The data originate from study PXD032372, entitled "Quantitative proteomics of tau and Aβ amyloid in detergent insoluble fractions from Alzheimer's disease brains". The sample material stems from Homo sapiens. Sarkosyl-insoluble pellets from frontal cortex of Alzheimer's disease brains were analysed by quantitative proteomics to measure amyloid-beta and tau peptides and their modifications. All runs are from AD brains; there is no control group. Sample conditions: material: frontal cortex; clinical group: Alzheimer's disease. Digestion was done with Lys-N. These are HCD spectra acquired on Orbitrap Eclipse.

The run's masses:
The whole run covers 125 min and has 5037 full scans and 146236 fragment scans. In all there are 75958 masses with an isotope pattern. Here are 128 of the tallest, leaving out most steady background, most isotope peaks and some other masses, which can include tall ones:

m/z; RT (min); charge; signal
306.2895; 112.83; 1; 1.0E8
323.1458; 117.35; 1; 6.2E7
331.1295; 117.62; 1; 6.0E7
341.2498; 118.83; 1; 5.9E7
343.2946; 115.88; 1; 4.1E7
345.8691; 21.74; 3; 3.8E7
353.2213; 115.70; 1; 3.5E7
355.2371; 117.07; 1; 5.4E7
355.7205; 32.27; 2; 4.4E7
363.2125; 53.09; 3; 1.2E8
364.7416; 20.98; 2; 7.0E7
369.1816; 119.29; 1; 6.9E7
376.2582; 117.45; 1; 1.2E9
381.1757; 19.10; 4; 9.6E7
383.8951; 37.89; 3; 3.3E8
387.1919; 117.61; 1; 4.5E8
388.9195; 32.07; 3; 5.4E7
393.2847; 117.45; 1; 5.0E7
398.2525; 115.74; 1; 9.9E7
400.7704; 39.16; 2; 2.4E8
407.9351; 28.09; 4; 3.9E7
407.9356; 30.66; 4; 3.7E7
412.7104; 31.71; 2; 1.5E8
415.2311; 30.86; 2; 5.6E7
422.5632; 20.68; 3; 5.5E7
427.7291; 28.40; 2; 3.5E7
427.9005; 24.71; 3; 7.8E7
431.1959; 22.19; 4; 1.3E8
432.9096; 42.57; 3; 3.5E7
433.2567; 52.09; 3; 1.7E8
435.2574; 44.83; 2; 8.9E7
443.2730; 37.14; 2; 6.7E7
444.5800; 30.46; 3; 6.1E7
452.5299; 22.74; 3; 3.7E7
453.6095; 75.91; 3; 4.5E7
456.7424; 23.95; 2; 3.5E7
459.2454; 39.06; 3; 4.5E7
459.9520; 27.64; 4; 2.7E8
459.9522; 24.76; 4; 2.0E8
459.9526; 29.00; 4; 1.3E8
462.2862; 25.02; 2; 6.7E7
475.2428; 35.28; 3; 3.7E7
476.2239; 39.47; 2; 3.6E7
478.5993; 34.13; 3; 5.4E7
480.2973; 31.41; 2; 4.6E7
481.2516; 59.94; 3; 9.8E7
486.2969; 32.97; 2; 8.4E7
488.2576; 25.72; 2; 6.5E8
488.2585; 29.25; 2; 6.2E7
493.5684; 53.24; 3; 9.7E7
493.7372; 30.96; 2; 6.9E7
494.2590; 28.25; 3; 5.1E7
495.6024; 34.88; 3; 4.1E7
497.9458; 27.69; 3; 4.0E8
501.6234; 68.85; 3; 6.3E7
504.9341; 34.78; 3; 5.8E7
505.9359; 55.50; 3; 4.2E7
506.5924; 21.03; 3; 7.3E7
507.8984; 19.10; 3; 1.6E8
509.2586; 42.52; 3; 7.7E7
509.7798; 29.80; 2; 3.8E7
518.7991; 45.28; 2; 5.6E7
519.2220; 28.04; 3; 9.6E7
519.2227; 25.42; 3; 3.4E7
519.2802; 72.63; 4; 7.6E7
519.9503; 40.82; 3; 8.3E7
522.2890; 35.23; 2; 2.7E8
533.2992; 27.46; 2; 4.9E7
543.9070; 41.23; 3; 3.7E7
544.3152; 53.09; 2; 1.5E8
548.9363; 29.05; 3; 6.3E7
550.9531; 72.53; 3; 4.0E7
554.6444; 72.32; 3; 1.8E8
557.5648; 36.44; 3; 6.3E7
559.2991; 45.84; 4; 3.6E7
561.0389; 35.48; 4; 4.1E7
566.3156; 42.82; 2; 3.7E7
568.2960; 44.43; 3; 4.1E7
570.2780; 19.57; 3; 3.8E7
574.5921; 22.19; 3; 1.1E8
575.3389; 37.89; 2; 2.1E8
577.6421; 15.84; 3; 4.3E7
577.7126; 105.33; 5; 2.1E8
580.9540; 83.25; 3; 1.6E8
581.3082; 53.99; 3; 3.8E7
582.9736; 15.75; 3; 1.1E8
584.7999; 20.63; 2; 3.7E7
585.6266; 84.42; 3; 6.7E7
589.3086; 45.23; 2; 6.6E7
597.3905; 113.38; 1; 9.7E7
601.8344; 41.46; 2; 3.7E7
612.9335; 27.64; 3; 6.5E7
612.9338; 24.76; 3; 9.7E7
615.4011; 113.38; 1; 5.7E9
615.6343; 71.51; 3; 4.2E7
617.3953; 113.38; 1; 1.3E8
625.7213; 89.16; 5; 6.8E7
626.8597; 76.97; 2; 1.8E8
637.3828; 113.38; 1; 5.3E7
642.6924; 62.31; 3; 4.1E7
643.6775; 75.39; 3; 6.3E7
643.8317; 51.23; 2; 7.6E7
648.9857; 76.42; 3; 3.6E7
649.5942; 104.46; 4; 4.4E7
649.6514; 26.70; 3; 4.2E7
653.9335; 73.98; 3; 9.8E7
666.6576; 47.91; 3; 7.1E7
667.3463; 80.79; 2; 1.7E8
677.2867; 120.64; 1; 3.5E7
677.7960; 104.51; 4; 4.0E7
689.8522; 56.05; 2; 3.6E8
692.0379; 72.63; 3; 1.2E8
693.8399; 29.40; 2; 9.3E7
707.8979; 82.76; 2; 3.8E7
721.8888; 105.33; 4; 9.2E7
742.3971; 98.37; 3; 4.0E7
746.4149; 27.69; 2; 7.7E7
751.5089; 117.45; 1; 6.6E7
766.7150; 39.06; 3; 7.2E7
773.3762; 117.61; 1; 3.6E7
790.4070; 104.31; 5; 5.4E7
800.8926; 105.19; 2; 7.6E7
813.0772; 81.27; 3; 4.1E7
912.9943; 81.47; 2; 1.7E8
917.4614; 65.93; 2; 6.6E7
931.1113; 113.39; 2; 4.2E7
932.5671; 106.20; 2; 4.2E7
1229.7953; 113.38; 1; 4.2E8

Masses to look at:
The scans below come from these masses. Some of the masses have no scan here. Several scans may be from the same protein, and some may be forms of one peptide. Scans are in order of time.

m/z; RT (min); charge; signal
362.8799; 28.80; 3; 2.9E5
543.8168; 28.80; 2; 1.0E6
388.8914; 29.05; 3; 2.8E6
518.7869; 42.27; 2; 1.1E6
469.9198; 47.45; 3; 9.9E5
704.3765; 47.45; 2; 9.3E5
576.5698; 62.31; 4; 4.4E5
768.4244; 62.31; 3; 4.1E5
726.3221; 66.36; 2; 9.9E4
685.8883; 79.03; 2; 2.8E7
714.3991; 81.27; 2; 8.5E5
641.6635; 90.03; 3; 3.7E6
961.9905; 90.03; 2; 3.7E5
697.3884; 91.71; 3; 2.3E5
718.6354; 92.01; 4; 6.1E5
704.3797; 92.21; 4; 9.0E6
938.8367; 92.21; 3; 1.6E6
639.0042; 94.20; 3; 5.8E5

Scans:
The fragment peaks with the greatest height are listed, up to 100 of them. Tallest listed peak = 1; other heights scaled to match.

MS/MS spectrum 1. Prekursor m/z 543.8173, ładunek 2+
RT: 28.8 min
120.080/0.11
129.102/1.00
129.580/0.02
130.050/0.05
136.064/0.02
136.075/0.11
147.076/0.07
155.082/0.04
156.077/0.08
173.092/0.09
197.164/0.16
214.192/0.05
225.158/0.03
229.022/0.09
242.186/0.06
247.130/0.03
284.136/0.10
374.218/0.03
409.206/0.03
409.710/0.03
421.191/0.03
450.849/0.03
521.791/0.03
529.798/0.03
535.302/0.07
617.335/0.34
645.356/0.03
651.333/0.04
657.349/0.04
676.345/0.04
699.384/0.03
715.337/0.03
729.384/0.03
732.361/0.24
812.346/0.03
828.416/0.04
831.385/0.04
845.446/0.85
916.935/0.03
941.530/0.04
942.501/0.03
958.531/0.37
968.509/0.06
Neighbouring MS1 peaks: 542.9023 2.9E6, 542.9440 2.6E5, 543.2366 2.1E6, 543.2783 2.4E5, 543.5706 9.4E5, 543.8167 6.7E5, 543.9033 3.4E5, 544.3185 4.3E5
Candidate: KILDNRISQ
Reliability: 0.99
Fragment assignments: y1-NH3 at 130.05, y1 at 147.08, a2 at 214.19, b2-NH3 at 225.16, b2 at 242.19, parent-NH3²⁺ at 535.30, y5 at 617.34, y6-NH3 at 715.34, y6 at 732.36, y7-NH3 at 828.42, y7 at 845.45, y8 at 958.53

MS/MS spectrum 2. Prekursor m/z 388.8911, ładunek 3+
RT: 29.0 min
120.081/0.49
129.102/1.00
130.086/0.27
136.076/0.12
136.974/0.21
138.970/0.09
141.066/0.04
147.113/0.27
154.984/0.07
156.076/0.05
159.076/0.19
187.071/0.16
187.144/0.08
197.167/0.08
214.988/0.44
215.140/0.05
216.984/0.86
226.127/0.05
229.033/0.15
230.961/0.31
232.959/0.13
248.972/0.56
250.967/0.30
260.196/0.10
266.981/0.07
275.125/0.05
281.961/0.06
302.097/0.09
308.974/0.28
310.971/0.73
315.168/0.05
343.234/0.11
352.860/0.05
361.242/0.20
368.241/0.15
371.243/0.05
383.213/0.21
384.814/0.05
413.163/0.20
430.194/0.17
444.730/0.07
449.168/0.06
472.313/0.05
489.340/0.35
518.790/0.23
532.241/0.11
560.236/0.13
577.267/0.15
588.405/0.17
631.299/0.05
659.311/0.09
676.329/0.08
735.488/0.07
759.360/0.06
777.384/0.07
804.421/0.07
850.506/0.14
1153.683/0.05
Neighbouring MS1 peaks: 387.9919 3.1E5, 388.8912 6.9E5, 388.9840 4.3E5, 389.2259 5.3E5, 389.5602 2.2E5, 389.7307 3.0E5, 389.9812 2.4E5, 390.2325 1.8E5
Candidate: KGEDFVKTLK
Reliability: 0.99
Fragment assignments: immonium F at 120.08, y1-H2O at 129.10, y1-NH3 at 130.09, y1 at 147.11, y2 at 260.20, internal GED at 302.10, b3 at 315.17, y3-H2O at 343.23, y3 at 361.24, y6²⁺ at 368.24, parent-NH3³⁺ at 383.21, b4-NH3 at 413.16, b4 at 430.19, b8-NH3²⁺ at 444.73, internal GEDF at 449.17, y4-NH3 at 472.31, y4 at 489.34, y9²⁺ at 518.79, b5-NH3 at 560.24, b5 at 577.27, y5 at 588.41, b6-NH3 at 659.31, b6 at 676.33, y6 at 735.49, b7 at 804.42, y7 at 850.51

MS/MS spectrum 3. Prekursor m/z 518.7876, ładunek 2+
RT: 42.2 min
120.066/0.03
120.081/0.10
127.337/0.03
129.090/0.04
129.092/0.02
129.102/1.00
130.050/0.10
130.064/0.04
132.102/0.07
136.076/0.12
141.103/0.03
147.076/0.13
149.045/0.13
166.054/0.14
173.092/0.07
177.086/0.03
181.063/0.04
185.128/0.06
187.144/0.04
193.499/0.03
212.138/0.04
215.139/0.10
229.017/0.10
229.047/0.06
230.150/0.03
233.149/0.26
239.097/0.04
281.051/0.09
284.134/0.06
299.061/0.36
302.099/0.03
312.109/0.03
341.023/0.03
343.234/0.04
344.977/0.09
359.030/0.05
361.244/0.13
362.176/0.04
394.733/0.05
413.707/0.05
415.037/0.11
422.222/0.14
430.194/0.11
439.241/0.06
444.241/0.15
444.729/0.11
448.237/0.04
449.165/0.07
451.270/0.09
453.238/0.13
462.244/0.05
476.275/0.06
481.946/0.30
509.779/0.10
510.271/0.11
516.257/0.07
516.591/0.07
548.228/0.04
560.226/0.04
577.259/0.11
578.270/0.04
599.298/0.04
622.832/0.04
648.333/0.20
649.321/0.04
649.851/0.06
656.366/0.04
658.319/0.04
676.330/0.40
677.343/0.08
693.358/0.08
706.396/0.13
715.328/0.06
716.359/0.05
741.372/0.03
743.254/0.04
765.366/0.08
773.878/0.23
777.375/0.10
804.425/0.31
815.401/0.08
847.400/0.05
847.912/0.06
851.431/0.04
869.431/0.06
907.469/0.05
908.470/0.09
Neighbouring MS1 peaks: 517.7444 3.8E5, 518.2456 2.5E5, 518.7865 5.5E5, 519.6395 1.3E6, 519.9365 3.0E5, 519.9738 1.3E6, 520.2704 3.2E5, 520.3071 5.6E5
Against scan 2, this peptide measures about 128.09 Da lighter. Recurring here: scan 2's b4, b5, b6 and b7. Shifted by that mass: scan 2's y2 to 132.10 (y1 here), y3 to 233.15 (y2 here), y4 to 361.24 (y3 here).
Candidate: KGEDFVKTL
Reliability: 0.99
Fragment assignments: immonium F at 120.08, y1 at 132.10, y2-H2O at 215.14, y2 at 233.15, internal GED at 302.10, y3-H2O at 343.23, y3 at 361.24, b4 at 430.19, b8-NH3²⁺ at 444.73, internal GEDF at 449.17, b8²⁺ at 453.24, parent-H2O²⁺ at 509.78, parent-NH3²⁺ at 510.27, b5 at 577.26, a6 at 648.33, b6-H2O at 658.32, b6 at 676.33, b7 at 804.43, y8 at 908.47

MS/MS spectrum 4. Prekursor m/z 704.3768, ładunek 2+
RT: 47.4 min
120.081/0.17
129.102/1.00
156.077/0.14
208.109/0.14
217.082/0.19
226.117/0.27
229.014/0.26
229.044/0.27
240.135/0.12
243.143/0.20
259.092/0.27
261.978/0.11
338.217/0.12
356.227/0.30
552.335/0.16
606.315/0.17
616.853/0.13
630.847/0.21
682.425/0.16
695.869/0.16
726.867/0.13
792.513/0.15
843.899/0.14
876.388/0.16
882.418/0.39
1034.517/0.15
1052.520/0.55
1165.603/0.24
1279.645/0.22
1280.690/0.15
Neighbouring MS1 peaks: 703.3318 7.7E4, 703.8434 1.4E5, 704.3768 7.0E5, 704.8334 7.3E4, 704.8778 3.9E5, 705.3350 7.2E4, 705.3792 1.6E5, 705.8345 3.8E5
Candidate: KNLGIGKVSSFEE
Reliability: 0.90
Fragment assignments: immonium F at 120.08, b2-NH3 at 226.12, b2 at 243.14, y2-H2O at 259.09, b3-H2O at 338.22, b3 at 356.23, b12²⁺ at 630.85, y8 at 882.42, y10-H2O at 1034.52, y10 at 1052.52, y11 at 1165.60, y12 at 1279.65

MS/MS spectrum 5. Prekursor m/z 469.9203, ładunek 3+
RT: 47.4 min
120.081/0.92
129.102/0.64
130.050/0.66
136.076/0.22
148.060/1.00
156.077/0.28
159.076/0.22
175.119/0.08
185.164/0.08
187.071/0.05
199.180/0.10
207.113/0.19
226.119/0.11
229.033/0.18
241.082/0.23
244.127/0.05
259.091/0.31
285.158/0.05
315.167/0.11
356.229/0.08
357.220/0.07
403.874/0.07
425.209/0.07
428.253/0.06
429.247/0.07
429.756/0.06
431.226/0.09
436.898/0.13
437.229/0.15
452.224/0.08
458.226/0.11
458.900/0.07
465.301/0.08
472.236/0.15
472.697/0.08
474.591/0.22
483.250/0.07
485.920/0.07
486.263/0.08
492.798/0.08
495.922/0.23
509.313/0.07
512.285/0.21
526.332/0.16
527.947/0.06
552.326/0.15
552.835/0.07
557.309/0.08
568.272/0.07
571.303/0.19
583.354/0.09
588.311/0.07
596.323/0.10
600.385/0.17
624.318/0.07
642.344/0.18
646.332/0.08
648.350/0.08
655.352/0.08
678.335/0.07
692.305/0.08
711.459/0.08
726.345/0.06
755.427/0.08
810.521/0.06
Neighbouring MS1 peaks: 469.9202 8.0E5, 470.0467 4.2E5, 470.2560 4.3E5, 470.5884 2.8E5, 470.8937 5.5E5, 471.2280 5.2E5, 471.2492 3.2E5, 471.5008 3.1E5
Candidate: KNLGIGKVSSFEE
Reliability: 0.99
Fragment assignments: immonium F at 120.08, y1-H2O at 130.05, y1 at 148.06, b2-NH3 at 226.12, y2-H2O at 259.09, internal NLG at 285.16, b3 at 356.23, b10²⁺ at 492.80, b5-NH3 at 509.31, b5 at 526.33, b6 at 583.35, b7 at 711.46, b8 at 810.52

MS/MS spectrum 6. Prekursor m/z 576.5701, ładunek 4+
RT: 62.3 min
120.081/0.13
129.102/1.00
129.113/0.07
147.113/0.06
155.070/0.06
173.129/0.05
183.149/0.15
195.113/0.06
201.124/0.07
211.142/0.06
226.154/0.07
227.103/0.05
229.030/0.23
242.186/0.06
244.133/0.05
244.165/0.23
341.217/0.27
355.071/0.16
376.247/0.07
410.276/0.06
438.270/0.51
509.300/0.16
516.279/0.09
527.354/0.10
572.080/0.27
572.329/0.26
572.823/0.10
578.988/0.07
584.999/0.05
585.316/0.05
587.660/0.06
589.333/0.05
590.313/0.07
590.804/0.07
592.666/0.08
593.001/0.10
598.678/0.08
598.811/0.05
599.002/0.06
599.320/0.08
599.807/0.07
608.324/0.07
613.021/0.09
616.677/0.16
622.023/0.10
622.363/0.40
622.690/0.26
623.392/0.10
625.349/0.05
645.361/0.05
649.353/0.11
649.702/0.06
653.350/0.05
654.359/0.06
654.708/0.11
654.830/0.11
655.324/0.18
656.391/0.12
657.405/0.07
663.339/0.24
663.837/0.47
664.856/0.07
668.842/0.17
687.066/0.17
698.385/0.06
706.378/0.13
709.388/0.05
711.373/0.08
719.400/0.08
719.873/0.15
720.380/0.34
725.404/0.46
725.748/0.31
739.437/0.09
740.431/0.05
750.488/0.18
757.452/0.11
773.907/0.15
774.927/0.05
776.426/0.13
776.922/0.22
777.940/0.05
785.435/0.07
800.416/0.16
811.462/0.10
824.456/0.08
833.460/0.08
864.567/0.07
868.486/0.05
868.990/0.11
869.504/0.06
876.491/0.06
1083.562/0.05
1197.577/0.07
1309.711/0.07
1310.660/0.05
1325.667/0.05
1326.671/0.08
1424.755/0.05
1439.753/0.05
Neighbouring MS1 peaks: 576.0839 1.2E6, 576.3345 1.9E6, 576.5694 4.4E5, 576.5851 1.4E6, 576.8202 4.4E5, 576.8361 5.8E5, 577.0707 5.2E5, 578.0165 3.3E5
Candidate: KVLSVETPLSIQAHPNKELAE
Reliability: 0.90
Fragment assignments: b2-NH3 at 211.14, b4-H2O at 410.28, y14³⁺ at 516.28, b5 at 527.35, b16³⁺ at 572.33, b6 at 656.39, y12²⁺ at 668.84, b20³⁺ at 719.40, b7-H2O at 739.44, b7-NH3 at 740.43, b7 at 757.45, y14²⁺ at 773.91, y7 at 800.42
Probably co-isolated: KDIIRQPSEEEIIKLAPPPK [z=4] - y1 at 147.11, y2 at 244.17, y3 at 341.22, y4 at 438.27, y7 at 750.49, b11 at 1325.67

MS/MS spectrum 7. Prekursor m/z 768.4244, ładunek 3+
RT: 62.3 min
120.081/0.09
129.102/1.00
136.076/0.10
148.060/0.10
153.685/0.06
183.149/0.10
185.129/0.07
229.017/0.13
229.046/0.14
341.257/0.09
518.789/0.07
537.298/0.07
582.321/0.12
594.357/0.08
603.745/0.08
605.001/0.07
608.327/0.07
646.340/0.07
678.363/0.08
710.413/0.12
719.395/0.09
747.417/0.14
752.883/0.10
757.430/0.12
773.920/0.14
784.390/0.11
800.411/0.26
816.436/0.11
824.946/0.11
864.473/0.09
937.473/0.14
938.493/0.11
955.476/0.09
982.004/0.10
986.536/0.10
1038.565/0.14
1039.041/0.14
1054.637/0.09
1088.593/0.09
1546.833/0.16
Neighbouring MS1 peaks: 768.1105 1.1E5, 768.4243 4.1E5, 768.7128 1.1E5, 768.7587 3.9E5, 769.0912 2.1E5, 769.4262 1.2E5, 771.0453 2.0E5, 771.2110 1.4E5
Candidate: KVLSVETPLSIQAHPNKELAE
Reliability: 0.90
Fragment assignments: y1 at 148.06, b3 at 341.26, internal PNKEL at 582.32, y14²⁺ at 773.92, y7 at 800.41, y8 at 937.47, y17²⁺ at 938.49, y18²⁺ at 982.00, b18²⁺ at 986.54, y19²⁺ at 1038.57, y14 at 1546.83

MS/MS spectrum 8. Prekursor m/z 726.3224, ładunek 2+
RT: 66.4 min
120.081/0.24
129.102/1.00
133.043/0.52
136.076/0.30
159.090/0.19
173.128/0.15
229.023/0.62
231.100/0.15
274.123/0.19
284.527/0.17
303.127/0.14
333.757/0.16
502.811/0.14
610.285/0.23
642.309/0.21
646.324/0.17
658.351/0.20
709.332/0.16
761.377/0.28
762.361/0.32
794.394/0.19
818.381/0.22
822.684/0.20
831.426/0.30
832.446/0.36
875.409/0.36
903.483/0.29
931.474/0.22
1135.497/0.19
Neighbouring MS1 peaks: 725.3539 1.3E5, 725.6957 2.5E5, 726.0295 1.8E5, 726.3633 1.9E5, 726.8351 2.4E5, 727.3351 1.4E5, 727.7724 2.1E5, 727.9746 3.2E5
Candidate: unidentified

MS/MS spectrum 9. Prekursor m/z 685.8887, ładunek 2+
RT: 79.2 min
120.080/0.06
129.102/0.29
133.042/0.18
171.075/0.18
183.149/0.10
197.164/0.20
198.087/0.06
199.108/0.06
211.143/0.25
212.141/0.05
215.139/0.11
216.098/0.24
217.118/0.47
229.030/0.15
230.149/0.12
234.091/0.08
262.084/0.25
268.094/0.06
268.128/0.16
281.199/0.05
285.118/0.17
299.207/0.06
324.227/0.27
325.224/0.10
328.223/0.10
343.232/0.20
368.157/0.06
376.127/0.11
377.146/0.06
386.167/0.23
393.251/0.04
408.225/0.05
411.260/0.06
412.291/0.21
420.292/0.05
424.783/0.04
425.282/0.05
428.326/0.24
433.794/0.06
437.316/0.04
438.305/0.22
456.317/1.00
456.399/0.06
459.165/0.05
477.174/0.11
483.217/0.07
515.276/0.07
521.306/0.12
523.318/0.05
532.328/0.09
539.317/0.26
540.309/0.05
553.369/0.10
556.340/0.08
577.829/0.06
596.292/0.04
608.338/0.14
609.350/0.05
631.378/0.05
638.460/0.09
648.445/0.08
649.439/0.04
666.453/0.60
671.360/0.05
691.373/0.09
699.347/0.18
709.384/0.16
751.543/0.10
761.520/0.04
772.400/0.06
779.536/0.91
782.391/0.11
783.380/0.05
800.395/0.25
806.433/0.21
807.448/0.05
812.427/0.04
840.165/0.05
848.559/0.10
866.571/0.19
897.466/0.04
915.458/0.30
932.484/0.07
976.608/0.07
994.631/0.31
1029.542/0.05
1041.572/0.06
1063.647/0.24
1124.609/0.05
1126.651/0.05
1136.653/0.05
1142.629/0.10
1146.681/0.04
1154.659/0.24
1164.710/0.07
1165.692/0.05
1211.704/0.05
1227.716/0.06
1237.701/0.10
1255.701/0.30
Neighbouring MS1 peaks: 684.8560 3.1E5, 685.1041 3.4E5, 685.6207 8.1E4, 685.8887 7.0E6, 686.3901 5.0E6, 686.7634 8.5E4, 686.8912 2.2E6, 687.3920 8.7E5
Candidate: KTIIPLISQC(cam)TP
Reliability: 0.99
Fragment assignments: immonium C(cam) at 133.04, internal IP-CO at 183.15, internal SQ-H2O at 198.09, y2-H2O at 199.11, internal IP at 211.14, b2-H2O at 212.14, internal TI at 215.14, internal SQ at 216.10, y2 at 217.12, b2 at 230.15, internal C(cam)T-CO at 234.09, internal C(cam)T at 262.08, internal IIP at 324.23, b3-H2O at 325.22, internal TII at 328.22, b3 at 343.23, internal SQC(cam) at 376.13, y3 at 377.15, internal PLIS at 411.26, b8-H2O²⁺ at 424.78, a4 at 428.33, b4-H2O at 438.31, b4 at 456.32, internal SQC(cam)T at 477.17, internal PLISQ at 539.32, b5 at 553.37, b10²⁺ at 577.83, a6 at 638.46, b6-H2O at 648.45, b6 at 666.45, internal PLISQC(cam) at 699.35, a7 at 751.54, b7-H2O at 761.52, b7 at 779.54, y7-H2O at 800.40, b8-H2O at 848.56, b8 at 866.57, y8 at 915.46, b9-H2O at 976.61, b9 at 994.63, y10-NH3 at 1124.61, b10-H2O at 1136.65, b10 at 1154.66, a11 at 1227.72, b11-H2O at 1237.70, b11 at 1255.70

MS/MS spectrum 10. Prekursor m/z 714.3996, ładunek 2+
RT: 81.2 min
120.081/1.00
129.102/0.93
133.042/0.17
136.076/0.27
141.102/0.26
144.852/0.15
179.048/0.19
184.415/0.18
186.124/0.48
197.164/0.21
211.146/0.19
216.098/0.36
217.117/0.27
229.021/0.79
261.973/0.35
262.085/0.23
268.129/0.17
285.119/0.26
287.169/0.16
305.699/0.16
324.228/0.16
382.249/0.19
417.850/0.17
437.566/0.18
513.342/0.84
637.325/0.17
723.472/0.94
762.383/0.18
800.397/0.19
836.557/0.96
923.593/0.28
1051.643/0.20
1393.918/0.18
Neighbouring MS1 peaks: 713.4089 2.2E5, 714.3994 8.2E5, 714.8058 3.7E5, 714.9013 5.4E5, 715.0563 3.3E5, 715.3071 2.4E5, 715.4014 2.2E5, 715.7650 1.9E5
Relative to scan 9, this peptide measures about 57.02 Da heavier. Recurring here: that scan's y2. Shifted by that mass: scan 9's b2 to 287.17 (b3 here), b4 to 513.34 (b5 here), b6 to 723.47 (b7 here), b7 to 836.56 (b8 here), b8 to 923.59 (b9 here).
Candidate: GKTIIPLISQC(cam)TP
Reliability: 0.65
Lower-ranked matches: (cam)-KTIIPLISQC(cam)TP (0.20)
More than one peptide fits the precursor and some of the fragments.
Fragment assignments under the best match: immonium C(cam) at 133.04, b2 at 186.12, internal SQ at 216.10, y2 at 217.12, internal C(cam)T at 262.09, b3 at 287.17, b6²⁺ at 305.70, internal IIP at 324.23, b4-H2O at 382.25, b5 at 513.34, b7 at 723.47, y7-H2O at 800.40, b8 at 836.56, b9 at 923.59, b10 at 1051.64

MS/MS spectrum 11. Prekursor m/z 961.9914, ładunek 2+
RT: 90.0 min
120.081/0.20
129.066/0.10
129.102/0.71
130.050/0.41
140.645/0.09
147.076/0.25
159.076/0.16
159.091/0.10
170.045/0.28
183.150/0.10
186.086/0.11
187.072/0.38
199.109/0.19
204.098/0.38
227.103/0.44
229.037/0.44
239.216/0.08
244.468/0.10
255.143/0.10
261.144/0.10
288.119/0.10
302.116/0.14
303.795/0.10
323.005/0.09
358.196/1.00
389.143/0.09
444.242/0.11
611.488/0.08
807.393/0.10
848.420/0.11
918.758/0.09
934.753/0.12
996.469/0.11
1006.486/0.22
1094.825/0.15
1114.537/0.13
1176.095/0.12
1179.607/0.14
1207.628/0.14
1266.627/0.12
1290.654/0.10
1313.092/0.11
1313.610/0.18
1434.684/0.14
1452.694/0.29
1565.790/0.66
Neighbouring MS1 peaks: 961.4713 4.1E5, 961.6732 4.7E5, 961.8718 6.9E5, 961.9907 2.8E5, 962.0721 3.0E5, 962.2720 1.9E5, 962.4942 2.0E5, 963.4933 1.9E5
Candidate: KVSSFEEKMISDAIPEL
Reliability: 0.90
Fragment assignments: immonium F at 120.08, y2 at 261.14, y3 at 358.20, b7 at 807.39, y15²⁺ at 848.42, b10 at 1179.61, b11 at 1266.63, b13-H2O at 1434.68, b13 at 1452.69, b14 at 1565.79

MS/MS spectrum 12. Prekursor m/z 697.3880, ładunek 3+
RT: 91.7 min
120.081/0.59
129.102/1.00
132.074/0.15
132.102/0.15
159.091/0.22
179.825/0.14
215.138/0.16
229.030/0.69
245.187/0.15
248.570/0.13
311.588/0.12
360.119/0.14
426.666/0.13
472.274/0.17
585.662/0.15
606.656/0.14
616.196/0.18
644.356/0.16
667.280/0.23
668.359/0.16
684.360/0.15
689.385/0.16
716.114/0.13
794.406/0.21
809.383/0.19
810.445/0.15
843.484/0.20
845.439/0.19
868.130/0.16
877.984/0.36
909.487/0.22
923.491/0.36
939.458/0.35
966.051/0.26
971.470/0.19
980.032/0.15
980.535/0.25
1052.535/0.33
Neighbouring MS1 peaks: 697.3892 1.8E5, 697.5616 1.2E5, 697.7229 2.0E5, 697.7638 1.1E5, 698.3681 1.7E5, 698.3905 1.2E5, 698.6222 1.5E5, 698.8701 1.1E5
Candidate: KLTEPKDLLIFRAC(cam)C(cam)LL
Reliability: 0.90
Fragment assignments: immonium F at 120.08, y1 at 132.10, y2 at 245.19, b4 at 472.27, b14²⁺ at 843.48, b15²⁺ at 923.49, y7 at 939.46, b16²⁺ at 980.03, b16²⁺ iso1 at 980.54, y8 at 1052.54

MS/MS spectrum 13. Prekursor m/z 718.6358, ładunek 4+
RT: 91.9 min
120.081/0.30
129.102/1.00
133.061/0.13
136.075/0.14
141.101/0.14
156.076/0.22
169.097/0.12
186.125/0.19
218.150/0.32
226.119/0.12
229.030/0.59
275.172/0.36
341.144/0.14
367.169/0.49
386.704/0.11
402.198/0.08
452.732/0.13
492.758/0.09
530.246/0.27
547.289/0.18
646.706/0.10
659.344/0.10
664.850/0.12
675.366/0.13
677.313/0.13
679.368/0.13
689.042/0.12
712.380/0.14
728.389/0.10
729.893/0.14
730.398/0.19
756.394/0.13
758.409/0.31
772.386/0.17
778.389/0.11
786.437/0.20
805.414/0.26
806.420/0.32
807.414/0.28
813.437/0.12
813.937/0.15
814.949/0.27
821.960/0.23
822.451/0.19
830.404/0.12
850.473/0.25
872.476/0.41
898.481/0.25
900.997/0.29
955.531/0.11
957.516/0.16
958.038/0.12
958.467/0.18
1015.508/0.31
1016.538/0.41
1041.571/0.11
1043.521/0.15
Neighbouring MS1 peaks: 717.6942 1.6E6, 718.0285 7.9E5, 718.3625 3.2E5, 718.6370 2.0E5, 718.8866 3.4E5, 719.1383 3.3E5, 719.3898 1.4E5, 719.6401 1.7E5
Candidate: unknown

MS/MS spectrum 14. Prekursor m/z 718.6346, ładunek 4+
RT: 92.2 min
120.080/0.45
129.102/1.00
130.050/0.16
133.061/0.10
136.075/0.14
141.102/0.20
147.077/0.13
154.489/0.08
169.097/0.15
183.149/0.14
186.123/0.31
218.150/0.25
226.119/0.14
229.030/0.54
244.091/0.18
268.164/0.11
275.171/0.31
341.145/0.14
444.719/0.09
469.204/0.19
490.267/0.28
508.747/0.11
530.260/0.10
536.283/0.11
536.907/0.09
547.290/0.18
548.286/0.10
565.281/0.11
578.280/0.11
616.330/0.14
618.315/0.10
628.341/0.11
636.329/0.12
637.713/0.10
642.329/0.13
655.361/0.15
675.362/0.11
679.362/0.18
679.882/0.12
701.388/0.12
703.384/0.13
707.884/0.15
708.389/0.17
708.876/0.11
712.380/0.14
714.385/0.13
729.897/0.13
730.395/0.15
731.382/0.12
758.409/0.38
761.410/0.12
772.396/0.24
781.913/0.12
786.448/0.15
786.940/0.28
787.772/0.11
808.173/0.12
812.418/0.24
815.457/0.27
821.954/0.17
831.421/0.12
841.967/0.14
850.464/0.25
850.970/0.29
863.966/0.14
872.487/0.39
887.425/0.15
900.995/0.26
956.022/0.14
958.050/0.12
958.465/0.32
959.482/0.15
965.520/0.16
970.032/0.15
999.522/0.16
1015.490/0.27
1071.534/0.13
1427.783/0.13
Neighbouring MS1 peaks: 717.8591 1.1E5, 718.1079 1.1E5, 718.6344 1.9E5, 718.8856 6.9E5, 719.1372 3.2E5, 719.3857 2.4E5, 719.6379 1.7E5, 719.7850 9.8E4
Candidate: (cam)-KVDFPQDQLTALTGRIQEAGTEVVKA
Reliability: 0.35
Fragment assignments: immonium F at 120.08, b1 at 186.12, y2 at 218.15, b2-NH3 at 268.16, internal PQD at 341.15, internal PQDQ at 469.20, b4-NH3 at 530.26, b4 at 547.29, b11-NH3²⁺ at 642.33, y13²⁺ at 679.36, parent-NH3⁴⁺ at 714.39, y14²⁺ at 729.90, y14²⁺ iso1 at 730.40, b6 at 772.40, y15²⁺ at 786.45, y16²⁺ at 821.95, y17-NH3²⁺ at 863.97, y17²⁺ at 872.49, b7 at 887.43, b8 at 1015.49

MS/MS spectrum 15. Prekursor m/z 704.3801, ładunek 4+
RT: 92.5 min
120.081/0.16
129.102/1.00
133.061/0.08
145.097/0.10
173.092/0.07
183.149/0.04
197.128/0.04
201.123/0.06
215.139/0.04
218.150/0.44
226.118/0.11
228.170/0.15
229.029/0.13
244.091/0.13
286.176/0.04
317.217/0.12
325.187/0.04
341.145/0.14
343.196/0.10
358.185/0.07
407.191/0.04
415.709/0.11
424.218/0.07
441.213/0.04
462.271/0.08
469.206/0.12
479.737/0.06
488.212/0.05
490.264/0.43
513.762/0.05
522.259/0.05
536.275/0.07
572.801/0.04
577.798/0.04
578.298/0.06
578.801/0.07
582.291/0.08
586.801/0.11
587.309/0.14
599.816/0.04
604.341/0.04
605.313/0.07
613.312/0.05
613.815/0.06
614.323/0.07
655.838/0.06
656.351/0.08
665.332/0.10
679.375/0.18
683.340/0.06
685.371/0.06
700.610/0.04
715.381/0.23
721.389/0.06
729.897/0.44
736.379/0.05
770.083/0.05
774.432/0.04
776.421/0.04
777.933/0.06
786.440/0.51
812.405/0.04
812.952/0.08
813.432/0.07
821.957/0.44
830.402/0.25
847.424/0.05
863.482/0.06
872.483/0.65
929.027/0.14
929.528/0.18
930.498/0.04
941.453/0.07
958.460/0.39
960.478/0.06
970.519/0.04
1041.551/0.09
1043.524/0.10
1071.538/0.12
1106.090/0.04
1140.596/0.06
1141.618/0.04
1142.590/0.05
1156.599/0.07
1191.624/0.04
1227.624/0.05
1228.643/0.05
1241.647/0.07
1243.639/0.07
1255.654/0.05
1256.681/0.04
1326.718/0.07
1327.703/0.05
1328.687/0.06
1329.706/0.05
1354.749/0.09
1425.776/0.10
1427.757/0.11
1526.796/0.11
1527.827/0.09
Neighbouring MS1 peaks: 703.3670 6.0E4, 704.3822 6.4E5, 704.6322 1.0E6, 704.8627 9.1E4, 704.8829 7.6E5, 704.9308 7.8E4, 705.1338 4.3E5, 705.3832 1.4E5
Candidate: KVDFPQDQLTALTGRIQEAGTEVVKA
Reliability: 0.99
Fragment assignments: immonium F at 120.08, internal TA-CO at 145.10, internal TA at 173.09, internal LT-H2O at 197.13, y2-NH3 at 201.12, internal LT at 215.14, y2 at 218.15, internal PQ at 226.12, b2 at 228.17, internal QD at 244.09, internal LTA at 286.18, y3 at 317.22, b3-H2O at 325.19, internal PQD at 341.15, b3 at 343.20, b7-NH3²⁺ at 407.19, b7²⁺ at 415.71, a4 at 462.27, internal PQDQ at 469.21, b8²⁺ at 479.74, internal DFPQ at 488.21, b4 at 490.26, b9²⁺ at 536.28, b10-H2O²⁺ at 577.80, b10-H2O²⁺ iso1 at 578.30, b10-H2O²⁺ iso2 at 578.80, internal PQDQL at 582.29, b10²⁺ at 586.80, b11-H2O²⁺ at 613.31, b11-H2O²⁺ iso1 at 613.82, b11-H2O²⁺ iso2 at 614.32, y13²⁺ at 679.38, b6 at 715.38, y14-NH3²⁺ at 721.39, y14²⁺ at 729.90, y8 at 774.43, y15-NH3²⁺ at 777.93, y15²⁺ at 786.44, y16-H2O²⁺ at 812.95, y16²⁺ at 821.96, b7 at 830.40, y17-H2O²⁺ at 863.48, y17²⁺ at 872.48, y18²⁺ at 929.03, y18²⁺ iso1 at 929.53, b8 at 958.46, y20-H2O²⁺ at 1041.55, b9 at 1071.54, y21-NH3²⁺ at 1106.09, b11 at 1243.64

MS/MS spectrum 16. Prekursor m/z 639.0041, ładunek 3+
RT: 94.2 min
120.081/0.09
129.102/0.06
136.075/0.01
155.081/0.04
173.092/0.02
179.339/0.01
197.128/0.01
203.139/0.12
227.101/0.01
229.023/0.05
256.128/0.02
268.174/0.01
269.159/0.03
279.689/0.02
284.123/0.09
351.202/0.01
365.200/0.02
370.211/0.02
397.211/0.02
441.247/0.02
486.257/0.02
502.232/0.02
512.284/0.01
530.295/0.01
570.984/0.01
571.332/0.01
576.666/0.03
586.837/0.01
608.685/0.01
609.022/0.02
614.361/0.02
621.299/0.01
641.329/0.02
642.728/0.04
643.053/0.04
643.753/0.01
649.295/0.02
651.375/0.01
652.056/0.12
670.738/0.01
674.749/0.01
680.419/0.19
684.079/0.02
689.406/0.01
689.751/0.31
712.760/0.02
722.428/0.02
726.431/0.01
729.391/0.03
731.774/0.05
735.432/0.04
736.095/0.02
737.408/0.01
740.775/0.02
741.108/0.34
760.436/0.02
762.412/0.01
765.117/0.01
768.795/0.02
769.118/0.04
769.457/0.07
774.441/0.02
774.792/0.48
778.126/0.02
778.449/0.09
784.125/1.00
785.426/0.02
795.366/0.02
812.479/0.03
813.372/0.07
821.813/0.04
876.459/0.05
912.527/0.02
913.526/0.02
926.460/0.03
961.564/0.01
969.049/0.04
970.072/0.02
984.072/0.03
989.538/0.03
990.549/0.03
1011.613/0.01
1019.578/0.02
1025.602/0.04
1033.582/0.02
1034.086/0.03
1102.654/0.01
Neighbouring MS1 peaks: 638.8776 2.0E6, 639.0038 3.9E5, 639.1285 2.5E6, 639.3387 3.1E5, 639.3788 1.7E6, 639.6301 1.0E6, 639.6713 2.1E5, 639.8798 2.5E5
Candidate: KVPEFQFLIGDEAATHL
Reliability: 0.90
Fragment assignments: immonium F at 120.08, y2 at 269.16, b6²⁺ at 365.20, y3 at 370.21, y4 at 441.25, y5 at 512.28, b10-H2O²⁺ at 571.33, y6 at 641.33, b6 at 729.39, y8-H2O at 795.37, y8 at 813.37, b7 at 876.46, y9 at 926.46, b8 at 989.54, b8 iso1 at 990.55

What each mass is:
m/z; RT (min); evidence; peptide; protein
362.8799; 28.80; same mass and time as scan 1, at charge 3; KILDNRISQ; MPI
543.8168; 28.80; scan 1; KILDNRISQ; MPI
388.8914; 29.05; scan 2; KGEDFVKTLK; MDH2
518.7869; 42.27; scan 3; KGEDFVKTL; MDH2
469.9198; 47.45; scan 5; KNLGIGKVSSFEE; MDH2
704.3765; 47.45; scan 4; KNLGIGKVSSFEE; MDH2
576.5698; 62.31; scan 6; KVLSVETPLSIQAHPNKELAE; MPI
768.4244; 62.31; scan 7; KVLSVETPLSIQAHPNKELAE; MPI
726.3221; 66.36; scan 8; unknown; -
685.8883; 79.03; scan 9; KTIIPLISQC(cam)TP; MDH2
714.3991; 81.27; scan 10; GKTIIPLISQC(cam)TP (uncertain); -
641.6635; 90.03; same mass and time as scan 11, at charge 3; KVSSFEEKMISDAIPEL; MDH2
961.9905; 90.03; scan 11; KVSSFEEKMISDAIPEL; MDH2
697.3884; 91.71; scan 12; KLTEPKDLLIFRAC(cam)C(cam)LL; MPI
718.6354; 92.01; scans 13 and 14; (cam)-KVDFPQDQLTALTGRIQEAGTEVVKA (only a guess); MDH2, if the peptide is right
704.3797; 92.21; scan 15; KVDFPQDQLTALTGRIQEAGTEVVKA; MDH2
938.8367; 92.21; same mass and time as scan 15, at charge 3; KVDFPQDQLTALTGRIQEAGTEVVKA; MDH2
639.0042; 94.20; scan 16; KVPEFQFLIGDEAATHL; MPI

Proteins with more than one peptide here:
- Scans 1, 6, 7, 12 and 16: 4 peptides of Mannose-6-phosphate isomerase (MPI, P34949). These scans cover residues 60-68, 99-119, 163-179 and 407-423 of its 423 residues.
- Scans 2, 3, 4, 5, 9, 11 and 15: 6 peptides of Malate dehydrogenase, mitochondrial (MDH2, P40926). These scans cover residues 203-240, 301-323 and 329-338 of its 338 residues. Scan 14 may belong here too.